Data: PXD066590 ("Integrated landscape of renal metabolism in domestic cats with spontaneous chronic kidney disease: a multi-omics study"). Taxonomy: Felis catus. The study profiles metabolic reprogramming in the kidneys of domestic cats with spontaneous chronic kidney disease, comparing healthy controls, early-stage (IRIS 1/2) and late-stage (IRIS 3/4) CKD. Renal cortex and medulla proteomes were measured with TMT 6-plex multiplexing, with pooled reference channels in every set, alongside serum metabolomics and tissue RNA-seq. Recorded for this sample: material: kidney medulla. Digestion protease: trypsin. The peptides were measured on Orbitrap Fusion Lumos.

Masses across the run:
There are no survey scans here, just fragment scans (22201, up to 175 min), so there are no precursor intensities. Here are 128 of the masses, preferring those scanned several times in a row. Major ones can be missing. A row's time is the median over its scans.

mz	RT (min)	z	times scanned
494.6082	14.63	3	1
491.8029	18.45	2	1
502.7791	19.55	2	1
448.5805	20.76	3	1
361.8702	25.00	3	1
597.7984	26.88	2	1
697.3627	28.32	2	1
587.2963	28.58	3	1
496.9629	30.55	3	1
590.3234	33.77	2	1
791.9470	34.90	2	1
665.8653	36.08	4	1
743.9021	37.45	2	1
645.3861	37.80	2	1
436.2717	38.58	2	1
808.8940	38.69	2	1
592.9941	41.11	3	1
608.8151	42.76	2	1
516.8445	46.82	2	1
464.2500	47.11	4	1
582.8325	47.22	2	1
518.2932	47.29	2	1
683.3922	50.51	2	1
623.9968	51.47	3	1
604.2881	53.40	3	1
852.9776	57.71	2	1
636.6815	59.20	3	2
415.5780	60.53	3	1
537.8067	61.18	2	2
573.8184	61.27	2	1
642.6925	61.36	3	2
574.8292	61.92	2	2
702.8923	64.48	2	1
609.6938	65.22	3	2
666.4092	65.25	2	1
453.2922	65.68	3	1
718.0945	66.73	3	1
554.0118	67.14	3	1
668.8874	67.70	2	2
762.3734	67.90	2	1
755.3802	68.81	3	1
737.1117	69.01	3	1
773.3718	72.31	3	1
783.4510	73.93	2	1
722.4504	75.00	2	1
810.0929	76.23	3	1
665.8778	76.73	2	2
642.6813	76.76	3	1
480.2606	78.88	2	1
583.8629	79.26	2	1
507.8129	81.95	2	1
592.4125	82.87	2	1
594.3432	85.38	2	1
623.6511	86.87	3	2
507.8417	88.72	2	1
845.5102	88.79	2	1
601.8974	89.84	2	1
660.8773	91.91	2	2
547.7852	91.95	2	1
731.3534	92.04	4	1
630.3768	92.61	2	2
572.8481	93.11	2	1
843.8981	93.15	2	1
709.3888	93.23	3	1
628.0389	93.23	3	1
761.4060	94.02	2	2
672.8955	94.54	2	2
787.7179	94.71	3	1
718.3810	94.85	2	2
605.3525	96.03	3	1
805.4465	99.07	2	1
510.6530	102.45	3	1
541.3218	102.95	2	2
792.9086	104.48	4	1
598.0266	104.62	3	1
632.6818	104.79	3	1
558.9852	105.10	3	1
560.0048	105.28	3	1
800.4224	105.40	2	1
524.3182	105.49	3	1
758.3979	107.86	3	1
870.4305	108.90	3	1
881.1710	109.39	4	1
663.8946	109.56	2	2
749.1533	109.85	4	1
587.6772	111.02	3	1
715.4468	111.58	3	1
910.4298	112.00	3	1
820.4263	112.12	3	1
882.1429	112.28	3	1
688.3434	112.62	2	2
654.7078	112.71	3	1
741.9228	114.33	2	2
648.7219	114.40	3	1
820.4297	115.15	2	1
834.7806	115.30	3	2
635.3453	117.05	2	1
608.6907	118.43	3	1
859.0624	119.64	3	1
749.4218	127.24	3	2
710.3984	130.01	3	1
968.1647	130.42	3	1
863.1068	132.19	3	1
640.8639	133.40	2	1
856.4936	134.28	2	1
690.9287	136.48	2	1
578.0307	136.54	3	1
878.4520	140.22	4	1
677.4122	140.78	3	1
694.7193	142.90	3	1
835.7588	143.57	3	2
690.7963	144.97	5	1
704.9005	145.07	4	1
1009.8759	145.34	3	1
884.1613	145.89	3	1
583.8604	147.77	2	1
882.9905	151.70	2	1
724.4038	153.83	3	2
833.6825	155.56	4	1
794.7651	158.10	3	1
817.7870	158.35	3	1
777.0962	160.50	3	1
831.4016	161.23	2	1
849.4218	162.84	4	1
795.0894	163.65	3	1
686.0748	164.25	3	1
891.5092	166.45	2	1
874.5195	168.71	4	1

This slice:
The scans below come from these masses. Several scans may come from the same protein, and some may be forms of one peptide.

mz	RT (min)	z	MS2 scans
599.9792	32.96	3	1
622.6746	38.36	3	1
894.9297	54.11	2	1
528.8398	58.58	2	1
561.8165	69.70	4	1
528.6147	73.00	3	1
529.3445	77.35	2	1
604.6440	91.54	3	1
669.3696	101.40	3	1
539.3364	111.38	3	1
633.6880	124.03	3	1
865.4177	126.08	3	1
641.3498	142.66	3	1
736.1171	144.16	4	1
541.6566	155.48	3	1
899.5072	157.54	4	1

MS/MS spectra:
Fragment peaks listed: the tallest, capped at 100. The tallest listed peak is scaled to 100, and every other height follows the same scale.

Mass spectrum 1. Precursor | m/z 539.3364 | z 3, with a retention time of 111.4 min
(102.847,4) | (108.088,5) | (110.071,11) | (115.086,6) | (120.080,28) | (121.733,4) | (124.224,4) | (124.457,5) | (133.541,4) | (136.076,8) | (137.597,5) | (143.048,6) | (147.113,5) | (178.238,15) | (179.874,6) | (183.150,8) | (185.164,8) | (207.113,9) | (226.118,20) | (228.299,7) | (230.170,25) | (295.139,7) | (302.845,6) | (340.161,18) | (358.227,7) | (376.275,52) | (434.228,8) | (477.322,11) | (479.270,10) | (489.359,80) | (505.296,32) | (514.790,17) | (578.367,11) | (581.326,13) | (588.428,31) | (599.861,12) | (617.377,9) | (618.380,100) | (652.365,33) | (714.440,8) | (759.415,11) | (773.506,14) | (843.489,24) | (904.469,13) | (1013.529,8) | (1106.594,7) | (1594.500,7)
Peaks accounted for:
376.275 → y1 +K[TMT6plex]
489.359 → y2 +L
588.428 → y3 +V
773.506 → y5 +NA
358.227 → b1 +[TMT6plex]-Q
505.296 → b2 +F
618.380 → b3 +L
843.489 → b5 +PQ
226.118 → internal-PQ
340.161 → internal-PQN
120.080 → immonium F
230.170 → intact tag
Leading candidate: [TMT6plex]-QFLPQNAVLK[TMT6plex]
Certainty: 0.99
Protein: Lipase A, lysosomal acid type (LIPA, A0ABI7WC50)

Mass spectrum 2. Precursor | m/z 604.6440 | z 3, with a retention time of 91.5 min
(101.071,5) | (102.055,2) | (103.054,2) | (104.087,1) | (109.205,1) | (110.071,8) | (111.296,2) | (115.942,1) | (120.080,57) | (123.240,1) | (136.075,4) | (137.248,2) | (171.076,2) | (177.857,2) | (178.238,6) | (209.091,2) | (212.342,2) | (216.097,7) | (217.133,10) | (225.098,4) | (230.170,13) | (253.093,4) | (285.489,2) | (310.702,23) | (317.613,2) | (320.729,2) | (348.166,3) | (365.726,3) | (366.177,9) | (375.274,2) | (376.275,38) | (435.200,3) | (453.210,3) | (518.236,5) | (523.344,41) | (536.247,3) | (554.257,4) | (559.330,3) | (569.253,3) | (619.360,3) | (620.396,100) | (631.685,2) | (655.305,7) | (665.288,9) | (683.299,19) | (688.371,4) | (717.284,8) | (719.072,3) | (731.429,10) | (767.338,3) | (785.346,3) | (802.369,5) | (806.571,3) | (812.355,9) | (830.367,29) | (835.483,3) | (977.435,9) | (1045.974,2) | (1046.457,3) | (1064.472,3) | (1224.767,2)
Peaks accounted for:
376.275 → y1 +K[TMT6plex]
523.344 → y2 +F
620.396 → y3 +P
310.702 → y3²⁺
835.483 → y5 +SQ
366.177 → b3 +LDH
453.210 → b4 +S
554.257 → b5 +T
683.299 → b6 +E
830.367 → b7 +F
977.435 → b8 +F
1064.472 → b9 +S
731.429 → y4-NH3
348.166 → b3-H2O
435.200 → b4-H2O
536.247 → b5-H2O
665.288 → b6-H2O
812.355 → b7-H2O
1046.457 → b9-H2O
655.305 → a6
802.369 → a7
216.097 → internal-SQ
225.098 → internal-HS
253.093 → internal-DH
101.071 → immonium Q
102.055 → immonium E
110.071 → immonium H
120.080 → immonium F
230.170 → intact tag
Leading candidate: LDHSTEFFSQPFK[TMT6plex]
Certainty: 0.99
Protein: 1,4-alpha-glucan-branching enzyme (GBE1, Q6T308)

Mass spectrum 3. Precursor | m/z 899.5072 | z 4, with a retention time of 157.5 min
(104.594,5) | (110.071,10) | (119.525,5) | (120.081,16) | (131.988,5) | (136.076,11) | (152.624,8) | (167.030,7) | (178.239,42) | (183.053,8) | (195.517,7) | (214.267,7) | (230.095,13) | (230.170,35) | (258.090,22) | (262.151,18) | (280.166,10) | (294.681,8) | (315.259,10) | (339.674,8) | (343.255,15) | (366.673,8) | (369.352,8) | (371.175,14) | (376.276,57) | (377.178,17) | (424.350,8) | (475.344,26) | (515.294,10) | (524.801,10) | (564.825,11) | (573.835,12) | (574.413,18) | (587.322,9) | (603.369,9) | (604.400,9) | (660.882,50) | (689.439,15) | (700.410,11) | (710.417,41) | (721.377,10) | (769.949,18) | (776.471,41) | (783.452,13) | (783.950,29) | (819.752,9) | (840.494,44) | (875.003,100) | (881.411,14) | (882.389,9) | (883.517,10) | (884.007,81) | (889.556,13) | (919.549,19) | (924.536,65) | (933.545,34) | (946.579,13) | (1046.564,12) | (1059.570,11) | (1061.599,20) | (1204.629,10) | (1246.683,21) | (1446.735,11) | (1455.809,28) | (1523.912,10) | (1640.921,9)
Peaks accounted for:
376.276 → y1 +K[TMT6plex]
475.344 → y2 +V
574.413 → y3 +V
689.439 → y4 +D
776.471 → y5 +S
889.556 → y6 +I
946.579 → y7 +G
1061.599 → y8 +N[Deamidated]
1246.683 → y10 +GQ
603.369 → b7²⁺
660.882 → b8²⁺ +D
710.417 → b9²⁺ +V
783.950 → b10²⁺ +F
840.494 → b11²⁺ +L
884.007 → b12²⁺ +S
933.545 → b13²⁺ +V
875.003 → b12-H2O²⁺
924.536 → b13-H2O²⁺
230.095 → internal-PC[Carbamidomethyl]-CO
258.090 → internal-PC[Carbamidomethyl]
371.175 → internal-PC[Carbamidomethyl]I
120.081 → immonium F
136.076 → immonium Y
230.170 → intact tag
Leading candidate: [TMT6plex]-GLYGIK[TMT6plex]DDVFLSVPC[Carbamidomethyl]ILGQN[Deamidated]GISDVVK[TMT6plex]
Certainty: 0.90
Protein: L-lactate dehydrogenase (LDHA, A0ABI7YCM0)

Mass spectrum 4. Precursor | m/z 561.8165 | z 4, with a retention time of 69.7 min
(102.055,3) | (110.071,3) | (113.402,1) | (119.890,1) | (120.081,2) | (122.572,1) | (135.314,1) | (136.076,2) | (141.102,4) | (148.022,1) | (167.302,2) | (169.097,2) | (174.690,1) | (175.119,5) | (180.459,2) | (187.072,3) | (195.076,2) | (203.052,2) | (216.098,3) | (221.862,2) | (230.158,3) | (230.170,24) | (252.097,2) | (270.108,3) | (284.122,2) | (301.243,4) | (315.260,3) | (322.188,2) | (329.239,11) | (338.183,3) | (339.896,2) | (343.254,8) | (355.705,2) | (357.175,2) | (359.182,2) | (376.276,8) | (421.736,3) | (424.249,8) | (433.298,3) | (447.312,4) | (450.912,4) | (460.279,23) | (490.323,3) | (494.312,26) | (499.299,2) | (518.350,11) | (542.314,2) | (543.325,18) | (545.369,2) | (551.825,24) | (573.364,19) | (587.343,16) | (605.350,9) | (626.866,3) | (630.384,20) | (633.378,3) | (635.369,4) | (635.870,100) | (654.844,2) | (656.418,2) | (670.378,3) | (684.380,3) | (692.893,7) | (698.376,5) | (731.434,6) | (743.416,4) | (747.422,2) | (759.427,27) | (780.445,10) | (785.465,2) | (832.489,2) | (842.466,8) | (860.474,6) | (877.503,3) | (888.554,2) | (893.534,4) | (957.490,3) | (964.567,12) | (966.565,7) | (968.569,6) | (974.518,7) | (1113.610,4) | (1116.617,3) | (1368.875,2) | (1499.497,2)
Peaks accounted for:
175.119 → y1 +R
543.325 → y5
494.312 → y7²⁺ +SK[TMT6plex]
551.825 → y8²⁺ +D
587.343 → y9²⁺ +A
635.870 → y10²⁺ +P
424.249 → y10³⁺
692.893 → y11²⁺ +N
743.416 → y12²⁺ +T
329.239 → b1 +[TMT6plex]-V
460.279 → b2 +M
573.364 → b3 +L
630.384 → b4 +G
759.427 → b5 +E
860.474 → b6 +T
974.518 → b7 +N
626.866 → y10-H2O²⁺
684.380 → y11-NH3²⁺
842.466 → b6-H2O
957.490 → b7-NH3
301.243 → a1
545.369 → a3
731.434 → a5
141.102 → internal-PA-CO
169.097 → internal-PA
187.072 → internal-GE
216.098 → internal-TN
284.122 → internal-PAD
102.055 → immonium E
230.170 → intact tag
Leading candidate: [TMT6plex]-VMLGETNPADSK[TMT6plex]PGTIR
Certainty: 0.99
Protein: Nucleoside diphosphate kinase (NME2, A0ABI7Y4P9)

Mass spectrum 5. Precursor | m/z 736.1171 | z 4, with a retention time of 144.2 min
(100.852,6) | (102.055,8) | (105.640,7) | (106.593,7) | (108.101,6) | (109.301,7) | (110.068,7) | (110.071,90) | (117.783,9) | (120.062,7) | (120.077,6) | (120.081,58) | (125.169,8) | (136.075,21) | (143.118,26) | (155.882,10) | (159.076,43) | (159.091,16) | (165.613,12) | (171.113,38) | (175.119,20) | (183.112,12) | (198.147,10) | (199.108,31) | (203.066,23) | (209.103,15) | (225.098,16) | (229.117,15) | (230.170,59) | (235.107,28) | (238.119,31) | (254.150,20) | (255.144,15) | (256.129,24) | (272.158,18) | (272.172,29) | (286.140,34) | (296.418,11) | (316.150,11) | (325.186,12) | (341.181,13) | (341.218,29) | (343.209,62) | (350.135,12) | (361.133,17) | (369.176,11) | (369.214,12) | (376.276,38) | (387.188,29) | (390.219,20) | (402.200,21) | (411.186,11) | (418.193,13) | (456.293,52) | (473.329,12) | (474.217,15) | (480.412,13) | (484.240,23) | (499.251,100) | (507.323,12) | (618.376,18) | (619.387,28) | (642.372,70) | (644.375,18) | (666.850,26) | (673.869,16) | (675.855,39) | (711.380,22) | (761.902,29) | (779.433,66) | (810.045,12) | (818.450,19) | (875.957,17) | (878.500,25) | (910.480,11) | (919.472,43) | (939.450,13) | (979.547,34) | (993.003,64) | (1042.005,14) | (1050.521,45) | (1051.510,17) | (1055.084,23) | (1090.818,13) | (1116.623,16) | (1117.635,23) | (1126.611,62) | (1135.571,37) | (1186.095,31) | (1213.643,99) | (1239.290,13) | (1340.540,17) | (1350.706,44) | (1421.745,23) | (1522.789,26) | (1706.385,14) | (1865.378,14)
Peaks accounted for:
175.119 → y1 +R
272.172 → y2 +P
343.209 → y3 +A
456.293 → y4 +I
642.372 → y5 +W
779.433 → y6 +H
390.219 → y6²⁺
878.500 → y7 +V
979.547 → y8 +T
1126.611 → y9 +F
1213.643 → y10 +S
1350.706 → y11 +H
675.855 → y11²⁺
1421.745 → y12 +A
711.380 → y12²⁺
1522.789 → y13 +T
761.902 → y13²⁺
875.957 → y15²⁺ +DI
919.472 → y16²⁺ +S
993.003 → y17²⁺ +F
1050.521 → y18²⁺ +D
1135.571 → y20²⁺ +GI
1186.095 → y21²⁺ +T
159.076 → b2 +TG
272.158 → b3 +L
387.188 → b4 +D
474.217 → b5 +S
255.144 → y2-NH3
666.850 → y11-H2O²⁺
1042.005 → y18-NH3²⁺
254.150 → b3-H2O
369.176 → b4-H2O
939.450 → b10-H2O
143.118 → internal-GL-CO
171.113 → internal-GL
199.108 → internal-PT
203.066 → internal-DS
209.103 → internal-AH
225.098 → internal-HS
229.117 → internal-LD
235.107 → internal-FS
238.119 → internal-PTG-H2O
256.129 → internal-PTG
286.140 → internal-GLD
316.150 → internal-LDS
350.135 → internal-DFS
369.214 → internal-PTGI
484.240 → internal-PTGID
110.071 → immonium H
120.081 → immonium F
159.091 → immonium W
Leading candidate: TGLDSPTGIDFSDITAHSFTVHWIAPR
Certainty: 0.99
Protein: Fibronectin (FN1, A0ABI7ZUC0)

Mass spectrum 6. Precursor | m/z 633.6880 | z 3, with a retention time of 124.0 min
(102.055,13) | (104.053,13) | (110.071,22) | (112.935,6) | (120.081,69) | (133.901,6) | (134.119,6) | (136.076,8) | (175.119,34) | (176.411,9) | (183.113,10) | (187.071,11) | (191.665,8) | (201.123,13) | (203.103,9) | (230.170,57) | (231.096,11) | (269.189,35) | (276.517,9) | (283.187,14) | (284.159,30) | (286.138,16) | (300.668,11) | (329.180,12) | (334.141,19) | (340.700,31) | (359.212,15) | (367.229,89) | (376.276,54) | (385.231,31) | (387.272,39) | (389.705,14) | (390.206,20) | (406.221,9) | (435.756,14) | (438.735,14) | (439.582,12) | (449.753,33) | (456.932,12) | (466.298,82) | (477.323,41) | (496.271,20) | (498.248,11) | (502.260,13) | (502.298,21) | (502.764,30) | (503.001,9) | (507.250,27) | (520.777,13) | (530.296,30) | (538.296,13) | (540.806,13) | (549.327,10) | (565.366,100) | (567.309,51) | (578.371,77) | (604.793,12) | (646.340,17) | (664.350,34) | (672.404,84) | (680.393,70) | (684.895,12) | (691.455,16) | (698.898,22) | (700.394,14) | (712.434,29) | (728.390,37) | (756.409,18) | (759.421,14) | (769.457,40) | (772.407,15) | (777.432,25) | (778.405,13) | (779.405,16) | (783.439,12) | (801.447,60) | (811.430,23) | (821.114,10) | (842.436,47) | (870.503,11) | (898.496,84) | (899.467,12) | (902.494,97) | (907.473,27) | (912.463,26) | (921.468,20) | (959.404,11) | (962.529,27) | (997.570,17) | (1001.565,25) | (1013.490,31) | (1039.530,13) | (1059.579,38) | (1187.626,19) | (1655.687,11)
Peaks accounted for:
175.119 → y1 +R
387.272 → y3 +VL
502.298 → y4 +D
672.404 → y6 +GL
801.447 → y7 +E
902.494 → y8 +T
1001.565 → y9 +V
1187.626 → y11 +GE
367.229 → b1 +[TMT6plex]-H
466.298 → b2 +V
565.366 → b3 +V
283.187 → b3²⁺
712.434 → b4 +F
769.457 → b5 +G
385.231 → b5²⁺
898.496 → b6 +E
449.753 → b6²⁺
997.570 → b7 +V
783.439 → y7-H2O
540.806 → b8-H2O²⁺
870.503 → a6
183.113 → internal-VT-H2O
187.071 → internal-GE
201.123 → internal-VT
203.103 → internal-TE-CO
231.096 → internal-TE
286.138 → internal-GEV
334.141 → internal-FGE
102.055 → immonium E
110.071 → immonium H
120.081 → immonium F
230.170 → intact tag
Leading candidate: [TMT6plex]-HVVFGEVTEGLDVLR
Certainty: 0.99
Protein: peptidylprolyl isomerase (PPIE, A0ABI8AIF7)

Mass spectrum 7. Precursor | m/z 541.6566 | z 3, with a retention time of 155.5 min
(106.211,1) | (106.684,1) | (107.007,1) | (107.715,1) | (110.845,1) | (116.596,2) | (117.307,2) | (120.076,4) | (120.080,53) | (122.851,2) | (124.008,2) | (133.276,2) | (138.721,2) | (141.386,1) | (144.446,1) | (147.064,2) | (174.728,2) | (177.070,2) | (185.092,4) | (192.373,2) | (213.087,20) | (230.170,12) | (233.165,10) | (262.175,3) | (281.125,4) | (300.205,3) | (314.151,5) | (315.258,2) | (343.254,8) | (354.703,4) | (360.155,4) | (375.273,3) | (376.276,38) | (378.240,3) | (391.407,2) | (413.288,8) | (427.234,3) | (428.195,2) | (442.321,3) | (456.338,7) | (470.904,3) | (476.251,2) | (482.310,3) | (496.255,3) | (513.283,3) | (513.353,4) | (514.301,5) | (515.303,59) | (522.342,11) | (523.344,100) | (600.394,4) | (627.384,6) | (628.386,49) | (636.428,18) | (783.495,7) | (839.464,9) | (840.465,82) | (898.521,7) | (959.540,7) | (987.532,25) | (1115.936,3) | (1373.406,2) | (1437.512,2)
Peaks accounted for:
376.276 → y1 +K[TMT6plex]
523.344 → y2 +F
262.175 → y2²⁺
636.428 → y3 +L
783.495 → y4 +F
898.521 → y5 +D
343.254 → b1 +[TMT6plex]-L
515.303 → b3 +GD
628.386 → b4 +I
840.465 → b6 +PD
987.532 → b7 +F
315.258 → a1
600.394 → a4
959.540 → a7
185.092 → internal-PD-CO
213.087 → internal-PD
360.155 → internal-PDF
120.080 → immonium F
230.170 → intact tag
Leading candidate: [TMT6plex]-LGDIPDFLFK[TMT6plex]
Certainty: 0.99
Protein: Lipase A, lysosomal acid type (LIPA, A0ABI7WC50)

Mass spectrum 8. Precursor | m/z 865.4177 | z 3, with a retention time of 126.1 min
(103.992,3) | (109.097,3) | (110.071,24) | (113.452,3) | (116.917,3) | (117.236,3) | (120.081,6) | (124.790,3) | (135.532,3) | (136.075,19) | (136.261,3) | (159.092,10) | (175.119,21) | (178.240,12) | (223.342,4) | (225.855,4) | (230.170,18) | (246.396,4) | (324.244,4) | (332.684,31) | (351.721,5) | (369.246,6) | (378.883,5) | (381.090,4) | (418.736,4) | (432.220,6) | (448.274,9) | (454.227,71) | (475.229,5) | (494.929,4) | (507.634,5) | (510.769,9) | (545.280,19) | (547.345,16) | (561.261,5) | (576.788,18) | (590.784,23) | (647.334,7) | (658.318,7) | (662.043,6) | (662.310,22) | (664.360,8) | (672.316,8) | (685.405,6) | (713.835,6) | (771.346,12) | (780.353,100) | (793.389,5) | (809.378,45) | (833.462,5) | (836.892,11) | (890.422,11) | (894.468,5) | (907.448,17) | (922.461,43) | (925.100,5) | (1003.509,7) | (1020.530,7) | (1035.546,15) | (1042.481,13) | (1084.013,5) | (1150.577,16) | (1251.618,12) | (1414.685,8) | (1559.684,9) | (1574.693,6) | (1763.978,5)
Peaks accounted for:
175.119 → y1 +R
432.220 → y3 +QE
561.261 → y4 +E
662.310 → y5 +T
809.378 → y6 +F
922.461 → y7 +L
1035.546 → y8 +I
1150.577 → y9 +D
1251.618 → y10 +T
1414.685 → y11 +Y
664.360 → b3 +[TMT6plex]-RYD
332.684 → b3²⁺
907.448 → b5 +QD
454.227 → b5²⁺
1020.530 → b6 +L
510.769 → b6²⁺
590.784 → b7²⁺ +C[Carbamidomethyl]
672.316 → b8²⁺ +Y
780.353 → b10²⁺ +TD
836.892 → b11²⁺ +I
647.334 → b3-NH3
890.422 → b5-NH3
1003.509 → b6-NH3
713.835 → b9-H2O²⁺
771.346 → b10-H2O²⁺
120.081 → immonium F
136.075 → immonium Y
230.170 → intact tag
Leading candidate: [TMT6plex]-RYDQDLC[Carbamidomethyl]YTDILFTEQER
Certainty: 0.99
Protein: 116 kDa U5 small nuclear ribonucleoprotein component (EFTUD2, A0ABI7WSW4)

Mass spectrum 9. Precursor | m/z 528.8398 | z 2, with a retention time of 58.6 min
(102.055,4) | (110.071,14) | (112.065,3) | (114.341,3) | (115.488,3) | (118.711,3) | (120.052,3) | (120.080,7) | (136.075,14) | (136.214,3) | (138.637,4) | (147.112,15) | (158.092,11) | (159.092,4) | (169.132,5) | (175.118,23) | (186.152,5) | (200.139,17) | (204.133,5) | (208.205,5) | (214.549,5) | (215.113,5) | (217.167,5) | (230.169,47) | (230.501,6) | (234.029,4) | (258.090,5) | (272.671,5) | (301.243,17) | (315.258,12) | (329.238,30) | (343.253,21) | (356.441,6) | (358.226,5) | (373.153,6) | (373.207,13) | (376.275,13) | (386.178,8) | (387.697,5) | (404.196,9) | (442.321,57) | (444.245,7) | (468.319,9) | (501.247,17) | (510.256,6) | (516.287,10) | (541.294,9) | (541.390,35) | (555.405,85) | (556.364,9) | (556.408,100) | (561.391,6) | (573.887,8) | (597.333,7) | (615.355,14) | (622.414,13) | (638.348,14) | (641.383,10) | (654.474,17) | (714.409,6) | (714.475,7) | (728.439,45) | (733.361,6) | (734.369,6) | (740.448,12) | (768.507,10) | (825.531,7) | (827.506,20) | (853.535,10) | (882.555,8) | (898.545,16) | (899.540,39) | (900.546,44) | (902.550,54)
Peaks accounted for:
175.118 → y1 +R
516.287 → y6
615.355 → y7 +V
728.439 → y8 +L
329.238 → b1 +[TMT6plex]-V
442.321 → b2 +L
541.390 → b3 +V
654.474 → b4 +I
825.531 → b7 +GGG
882.555 → b8 +G
158.092 → y1-NH3
215.113 → y2-NH3
386.178 → y5-NH3
301.243 → a1
230.169 → intact tag
Leading candidate: [TMT6plex]-VLVIGGGGR
Certainty: 0.99
Protein: Trifunctional purine biosynthetic protein adenosine-3 (GART, A0ABI7YY15)

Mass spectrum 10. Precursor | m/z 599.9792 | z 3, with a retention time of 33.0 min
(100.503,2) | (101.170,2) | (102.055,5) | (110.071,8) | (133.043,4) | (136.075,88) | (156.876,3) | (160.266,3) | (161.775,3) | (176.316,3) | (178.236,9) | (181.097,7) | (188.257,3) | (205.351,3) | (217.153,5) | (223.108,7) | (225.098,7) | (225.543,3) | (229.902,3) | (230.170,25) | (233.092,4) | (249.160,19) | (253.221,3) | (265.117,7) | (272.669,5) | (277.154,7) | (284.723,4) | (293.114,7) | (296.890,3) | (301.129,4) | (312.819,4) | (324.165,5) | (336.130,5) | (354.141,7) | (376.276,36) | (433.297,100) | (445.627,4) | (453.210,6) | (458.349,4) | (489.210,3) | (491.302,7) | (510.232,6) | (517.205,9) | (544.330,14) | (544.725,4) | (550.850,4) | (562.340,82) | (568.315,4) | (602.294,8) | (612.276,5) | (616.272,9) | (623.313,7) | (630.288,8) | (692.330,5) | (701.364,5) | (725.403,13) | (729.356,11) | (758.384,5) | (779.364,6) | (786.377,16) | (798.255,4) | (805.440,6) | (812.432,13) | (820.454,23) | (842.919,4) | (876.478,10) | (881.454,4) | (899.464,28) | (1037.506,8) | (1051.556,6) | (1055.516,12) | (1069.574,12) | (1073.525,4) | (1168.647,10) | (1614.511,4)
Peaks accounted for:
376.276 → y1 +K[TMT6plex]
433.297 → y2 +G
217.153 → y2²⁺
562.340 → y3 +E
725.403 → y4 +Y
812.432 → y5 +S
1069.574 → y8 +GIS
1168.647 → y9 +V
842.919 → y13²⁺
277.154 → b2 +IY
630.288 → b5 +ESH
729.356 → b6 +V
786.377 → b7 +G
899.464 → b8 +I
1073.525 → b10 +SS
544.330 → y3-H2O
272.669 → y3-H2O²⁺
1051.556 → y8-H2O
612.276 → b5-H2O
881.454 → b8-H2O
1055.516 → b10-H2O
249.160 → a2
602.294 → a5
701.364 → a6
758.384 → a7
225.098 → internal-SH
265.117 → internal-YE-CO
293.114 → internal-YE
324.165 → internal-SHV
336.130 → internal-ESH-H2O
354.141 → internal-ESH
453.210 → internal-ESHV
517.205 → internal-YESH
102.055 → immonium E
110.071 → immonium H
136.075 → immonium Y
230.170 → intact tag
Leading candidate: IYESHVGISSYEGK[TMT6plex]
Certainty: 0.99
Protein: 1,4-alpha-glucan-branching enzyme (GBE1, Q6T308)

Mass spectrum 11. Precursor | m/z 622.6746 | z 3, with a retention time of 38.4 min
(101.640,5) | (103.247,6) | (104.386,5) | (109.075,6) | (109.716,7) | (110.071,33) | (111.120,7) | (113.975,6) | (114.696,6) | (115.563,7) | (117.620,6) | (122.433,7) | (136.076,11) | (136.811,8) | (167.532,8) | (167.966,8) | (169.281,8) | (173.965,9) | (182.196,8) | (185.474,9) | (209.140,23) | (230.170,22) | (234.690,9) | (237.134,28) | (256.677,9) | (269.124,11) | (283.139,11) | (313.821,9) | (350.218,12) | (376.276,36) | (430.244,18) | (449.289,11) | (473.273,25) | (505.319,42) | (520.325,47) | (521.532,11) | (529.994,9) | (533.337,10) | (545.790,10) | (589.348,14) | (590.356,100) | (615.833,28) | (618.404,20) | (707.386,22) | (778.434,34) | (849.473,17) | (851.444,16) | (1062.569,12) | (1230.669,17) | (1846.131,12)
Peaks accounted for:
376.276 → y1 +K[TMT6plex]
505.319 → y2 +E
618.404 → y3 +L
778.434 → y4 +C[Carbamidomethyl]
849.473 → y5 +A
237.134 → b2 +HV
350.218 → b3 +L
449.289 → b4 +V
520.325 → b5 +A
430.244 → b9²⁺
209.140 → a2
269.124 → internal-PGN
110.071 → immonium H
230.170 → intact tag
Leading candidate: HVLVAPGNAGTAC[Carbamidomethyl]LEK[TMT6plex]
Certainty: 0.99
Protein: Trifunctional purine biosynthetic protein adenosine-3 (GART, A0ABI7YY15)

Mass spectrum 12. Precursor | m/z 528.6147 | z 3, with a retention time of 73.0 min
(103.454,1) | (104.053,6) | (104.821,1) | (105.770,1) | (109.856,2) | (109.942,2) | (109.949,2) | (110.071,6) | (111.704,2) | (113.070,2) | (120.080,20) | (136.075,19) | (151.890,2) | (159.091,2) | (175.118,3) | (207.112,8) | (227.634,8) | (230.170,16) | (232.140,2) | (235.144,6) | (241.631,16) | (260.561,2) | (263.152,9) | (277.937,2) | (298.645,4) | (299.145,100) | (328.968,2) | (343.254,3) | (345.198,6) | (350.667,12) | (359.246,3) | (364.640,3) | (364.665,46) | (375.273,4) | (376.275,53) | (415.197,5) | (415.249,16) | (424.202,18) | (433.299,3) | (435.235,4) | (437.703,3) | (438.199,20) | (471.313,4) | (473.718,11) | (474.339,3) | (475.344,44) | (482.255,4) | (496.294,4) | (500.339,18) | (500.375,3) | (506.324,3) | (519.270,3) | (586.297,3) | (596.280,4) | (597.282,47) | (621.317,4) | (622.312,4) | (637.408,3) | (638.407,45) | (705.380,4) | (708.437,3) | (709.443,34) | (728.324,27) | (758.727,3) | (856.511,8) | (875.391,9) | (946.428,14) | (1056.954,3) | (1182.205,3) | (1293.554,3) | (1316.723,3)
Peaks accounted for:
376.275 → y1 +K[TMT6plex]
475.344 → y2 +V
638.407 → y3 +Y
709.443 → y4 +A
856.511 → y5 +F
345.198 → b1 +[TMT6plex]-D
482.255 → b2 +H
241.631 → b2²⁺
597.282 → b3 +D
299.145 → b3²⁺
728.324 → b4 +M
364.665 → b4²⁺
875.391 → b5 +F
438.199 → b5²⁺
946.428 → b6 +A
473.718 → b6²⁺
359.246 → y1-NH3
104.053 → immonium M
110.071 → immonium H
120.080 → immonium F
136.075 → immonium Y
230.170 → intact tag
Leading candidate: [TMT6plex]-DHDMFAYVK[TMT6plex]
Certainty: 0.99
Protein: NADH dehydrogenase [ubiquinone] 1 subunit C2 (A0ABI8AGC1)

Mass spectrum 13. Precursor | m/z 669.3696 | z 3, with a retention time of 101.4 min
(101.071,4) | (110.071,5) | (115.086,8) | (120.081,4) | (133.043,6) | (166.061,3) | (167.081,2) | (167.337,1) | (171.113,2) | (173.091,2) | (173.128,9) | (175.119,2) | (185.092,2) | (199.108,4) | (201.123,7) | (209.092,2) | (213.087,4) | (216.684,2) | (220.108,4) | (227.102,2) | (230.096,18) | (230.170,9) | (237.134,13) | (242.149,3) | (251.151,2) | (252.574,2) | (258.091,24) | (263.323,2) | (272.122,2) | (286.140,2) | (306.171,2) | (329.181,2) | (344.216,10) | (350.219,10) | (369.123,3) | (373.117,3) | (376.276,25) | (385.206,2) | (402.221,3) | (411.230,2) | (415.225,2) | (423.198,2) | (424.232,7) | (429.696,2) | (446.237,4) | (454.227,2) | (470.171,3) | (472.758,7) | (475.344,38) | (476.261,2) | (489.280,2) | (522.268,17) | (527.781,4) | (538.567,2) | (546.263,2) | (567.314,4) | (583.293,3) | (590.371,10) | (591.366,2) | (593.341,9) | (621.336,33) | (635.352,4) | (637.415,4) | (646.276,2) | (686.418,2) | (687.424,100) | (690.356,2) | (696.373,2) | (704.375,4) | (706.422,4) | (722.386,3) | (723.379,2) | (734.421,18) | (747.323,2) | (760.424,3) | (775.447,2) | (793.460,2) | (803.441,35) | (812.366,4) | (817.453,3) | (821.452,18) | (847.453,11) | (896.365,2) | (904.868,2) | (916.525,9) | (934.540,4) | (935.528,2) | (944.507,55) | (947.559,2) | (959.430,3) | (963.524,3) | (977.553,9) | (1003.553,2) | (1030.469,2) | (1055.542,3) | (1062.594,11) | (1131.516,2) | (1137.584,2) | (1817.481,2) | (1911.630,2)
Peaks accounted for:
376.276 → y1 +K[TMT6plex]
475.344 → y2 +V
590.371 → y3 +D
687.424 → y4 +P
344.216 → y4²⁺
847.453 → y5 +C[Carbamidomethyl]
424.232 → y5²⁺
944.507 → y6 +P
472.758 → y6²⁺
237.134 → b2 +VH
350.219 → b3 +L
522.268 → b5 +GD
621.336 → b6 +V
734.421 → b7 +I
821.452 → b8 +S
411.230 → b8²⁺
934.540 → b9 +I
1062.594 → b10 +Q
415.225 → y5-H2O²⁺
1055.542 → y7-NH3
527.781 → y7-H2O²⁺
803.441 → b8-H2O
402.221 → b8-H2O²⁺
916.525 → b9-H2O
593.341 → a6
706.422 → a7
793.460 → a8
1003.553 → precursor²⁺
171.113 → internal-LG
173.128 → internal-IS-CO
185.092 → internal-PD-CO
201.123 → internal-IS
213.087 → internal-PD
230.096 → internal-PC[Carbamidomethyl]-CO
242.149 → internal-IQ
251.151 → internal-HL
258.091 → internal-PC[Carbamidomethyl]
272.122 → internal-GDV
286.140 → internal-LGD
329.181 → internal-SIQ
373.117 → internal-C[Carbamidomethyl]PD
385.206 → internal-LGDV
423.198 → internal-HLGD
470.171 → internal-PC[Carbamidomethyl]PD
101.071 → immonium Q
110.071 → immonium H
133.043 → immonium C(cam)
230.170 → intact tag
Leading candidate: VHLGDVISIQPC[Carbamidomethyl]PDVK[TMT6plex]
Certainty: 0.99
Protein: Transitional endoplasmic reticulum ATPase (VCP, A0ABI7XLY1)

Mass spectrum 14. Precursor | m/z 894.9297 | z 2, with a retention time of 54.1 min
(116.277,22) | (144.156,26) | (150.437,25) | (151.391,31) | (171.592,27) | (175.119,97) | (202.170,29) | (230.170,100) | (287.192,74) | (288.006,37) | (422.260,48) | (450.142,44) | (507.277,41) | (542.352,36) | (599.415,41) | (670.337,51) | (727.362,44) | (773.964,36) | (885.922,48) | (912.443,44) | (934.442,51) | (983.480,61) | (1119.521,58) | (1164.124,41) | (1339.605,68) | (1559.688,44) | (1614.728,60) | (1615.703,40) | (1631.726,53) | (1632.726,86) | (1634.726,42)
Peaks accounted for:
175.119 → y1 +R
934.442 → y9
1119.521 → y11 +GQ
1339.605 → y13 +GY
287.192 → b1 +[TMT6plex]-G
507.277 → b3 +YG
670.337 → b4 +Y
727.362 → b5 +G
912.443 → b7 +QG
983.480 → b8 +A
1614.728 → b14
422.260 → a2
885.922 → precursor-H2O²⁺
230.170 → intact tag
Leading candidate: [TMT6plex]-GYGYGQGAGTLNMDR
Certainty: 0.99
Protein: Cysteine and glycine-rich protein 2 (CSRP2, A0ABI7WVF4)

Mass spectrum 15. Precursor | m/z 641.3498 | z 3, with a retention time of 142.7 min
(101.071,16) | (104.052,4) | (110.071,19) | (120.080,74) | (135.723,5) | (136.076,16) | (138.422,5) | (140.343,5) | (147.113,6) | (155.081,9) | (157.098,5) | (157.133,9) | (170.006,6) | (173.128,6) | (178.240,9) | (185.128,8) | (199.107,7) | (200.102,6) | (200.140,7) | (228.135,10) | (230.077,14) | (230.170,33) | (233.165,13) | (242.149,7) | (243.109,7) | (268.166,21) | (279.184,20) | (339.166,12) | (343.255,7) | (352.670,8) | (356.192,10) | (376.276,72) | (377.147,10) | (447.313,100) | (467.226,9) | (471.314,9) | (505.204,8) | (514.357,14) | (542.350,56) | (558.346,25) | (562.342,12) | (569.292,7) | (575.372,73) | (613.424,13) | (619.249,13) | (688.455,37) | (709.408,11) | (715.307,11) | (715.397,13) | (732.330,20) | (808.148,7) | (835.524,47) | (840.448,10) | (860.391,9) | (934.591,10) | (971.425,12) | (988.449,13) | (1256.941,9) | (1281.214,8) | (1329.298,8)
Peaks accounted for:
376.276 → y1 +K[TMT6plex]
447.313 → y2 +A
575.372 → y3 +Q
688.455 → y4 +L
835.524 → y5 +F
934.591 → y6 +V
230.077 → b2 +ND
377.147 → b3 +F
505.204 → b4 +Q
619.249 → b5 +N
732.330 → b6 +L
860.391 → b7 +Q
988.449 → b8 +Q
558.346 → y3-NH3
715.307 → b6-NH3
971.425 → b8-NH3
200.102 → internal-QA
200.140 → internal-NL-CO
228.135 → internal-NL
242.149 → internal-LQ
243.109 → internal-QN
356.192 → internal-QNL
101.071 → immonium Q
120.080 → immonium F
230.170 → intact tag
Leading candidate: NDFQNLQQVFLQAK[TMT6plex]
Certainty: 0.99
Protein: Collectin-12 (COLEC12, A0ABI7WJV5)

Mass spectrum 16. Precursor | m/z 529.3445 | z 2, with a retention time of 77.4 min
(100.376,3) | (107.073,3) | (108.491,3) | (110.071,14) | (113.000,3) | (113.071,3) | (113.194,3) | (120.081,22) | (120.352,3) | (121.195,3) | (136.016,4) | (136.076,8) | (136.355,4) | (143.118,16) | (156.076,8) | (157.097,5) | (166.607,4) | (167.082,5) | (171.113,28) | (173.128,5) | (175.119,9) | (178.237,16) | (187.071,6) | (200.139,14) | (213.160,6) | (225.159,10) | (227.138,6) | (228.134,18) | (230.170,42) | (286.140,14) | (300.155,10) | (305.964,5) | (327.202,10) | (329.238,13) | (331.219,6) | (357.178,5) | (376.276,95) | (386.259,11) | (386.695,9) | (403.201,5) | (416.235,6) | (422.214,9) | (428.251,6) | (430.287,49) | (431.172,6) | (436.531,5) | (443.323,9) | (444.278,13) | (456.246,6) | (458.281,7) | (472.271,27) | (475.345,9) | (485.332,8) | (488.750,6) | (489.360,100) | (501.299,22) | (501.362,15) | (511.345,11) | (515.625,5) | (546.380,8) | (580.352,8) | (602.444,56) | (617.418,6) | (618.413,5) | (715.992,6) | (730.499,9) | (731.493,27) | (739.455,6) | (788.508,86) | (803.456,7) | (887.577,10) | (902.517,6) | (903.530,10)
Peaks accounted for:
376.276 → y1 +K[TMT6plex]
489.360 → y2 +I
602.444 → y3 +I
731.493 → y4 +E
788.508 → y5 +G
887.577 → y6 +V
171.113 → b2 +GL
327.202 → b4 +VG
456.246 → b5 +E
143.118 → a2
428.251 → a5
157.097 → internal-VG
187.071 → internal-GE
213.160 → internal-LV
286.140 → internal-VGE
300.155 → internal-GEI
230.170 → intact tag
Leading candidate: GLVGEIIK[TMT6plex]
Certainty: 0.99
Protein: Nucleoside diphosphate kinase (NME2, A0ABI7Y4P9)

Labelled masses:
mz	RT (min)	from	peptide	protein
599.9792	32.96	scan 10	IYESHVGISSYEGK[TMT6plex]	GBE1
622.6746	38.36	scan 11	HVLVAPGNAGTAC[Carbamidomethyl]LEK[TMT6plex]	GART
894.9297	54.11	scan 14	[TMT6plex]-GYGYGQGAGTLNMDR	CSRP2
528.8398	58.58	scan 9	[TMT6plex]-VLVIGGGGR	GART
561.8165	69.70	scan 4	[TMT6plex]-VMLGETNPADSK[TMT6plex]PGTIR	NME2
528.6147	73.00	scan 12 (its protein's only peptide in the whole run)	[TMT6plex]-DHDMFAYVK[TMT6plex]	NADH dehydrogenase [ubiquinone] 1 subunit C2 (A0ABI8AGC1) (rests on one peptide)
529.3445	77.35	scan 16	GLVGEIIK[TMT6plex]	NME2
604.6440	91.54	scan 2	LDHSTEFFSQPFK[TMT6plex]	GBE1
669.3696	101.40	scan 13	VHLGDVISIQPC[Carbamidomethyl]PDVK[TMT6plex]	VCP
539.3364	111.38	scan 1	[TMT6plex]-QFLPQNAVLK[TMT6plex]	LIPA
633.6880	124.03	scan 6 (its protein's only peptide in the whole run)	[TMT6plex]-HVVFGEVTEGLDVLR	PPIE (rests on one peptide)
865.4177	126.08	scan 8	[TMT6plex]-RYDQDLC[Carbamidomethyl]YTDILFTEQER	EFTUD2
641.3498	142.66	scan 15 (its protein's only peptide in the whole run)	NDFQNLQQVFLQAK[TMT6plex]	COLEC12 (rests on one peptide)
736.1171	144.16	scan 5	TGLDSPTGIDFSDITAHSFTVHWIAPR	FN1
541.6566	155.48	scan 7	[TMT6plex]-LGDIPDFLFK[TMT6plex]	LIPA
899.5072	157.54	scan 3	[TMT6plex]-GLYGIK[TMT6plex]DDVFLSVPC[Carbamidomethyl]ILGQN[Deamidated]GISDVVK[TMT6plex]	LDHA

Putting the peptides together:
- Scans 1 and 7: 2 peptides of Lipase A, lysosomal acid type (LIPA, A0ABI7WC50). These scans cover residues 342-351 and 358-367 of its 517 residues.
- Scans 2 and 10: 2 peptides of 1,4-alpha-glucan-branching enzyme (GBE1, Q6T308). These scans cover residues 196-209 and 660-672 of its 699 residues.
- Scans 4 and 16: 2 peptides of Nucleoside diphosphate kinase (NME2, A0ABI7Y4P9). These scans cover residues 19-26 and 89-105 of its 152 residues.
- Scans 9 and 11: 2 peptides of Trifunctional purine biosynthetic protein adenosine-3 (GART, A0ABI7YY15). These scans cover residues 5-13 and 29-44 of its 1009 residues.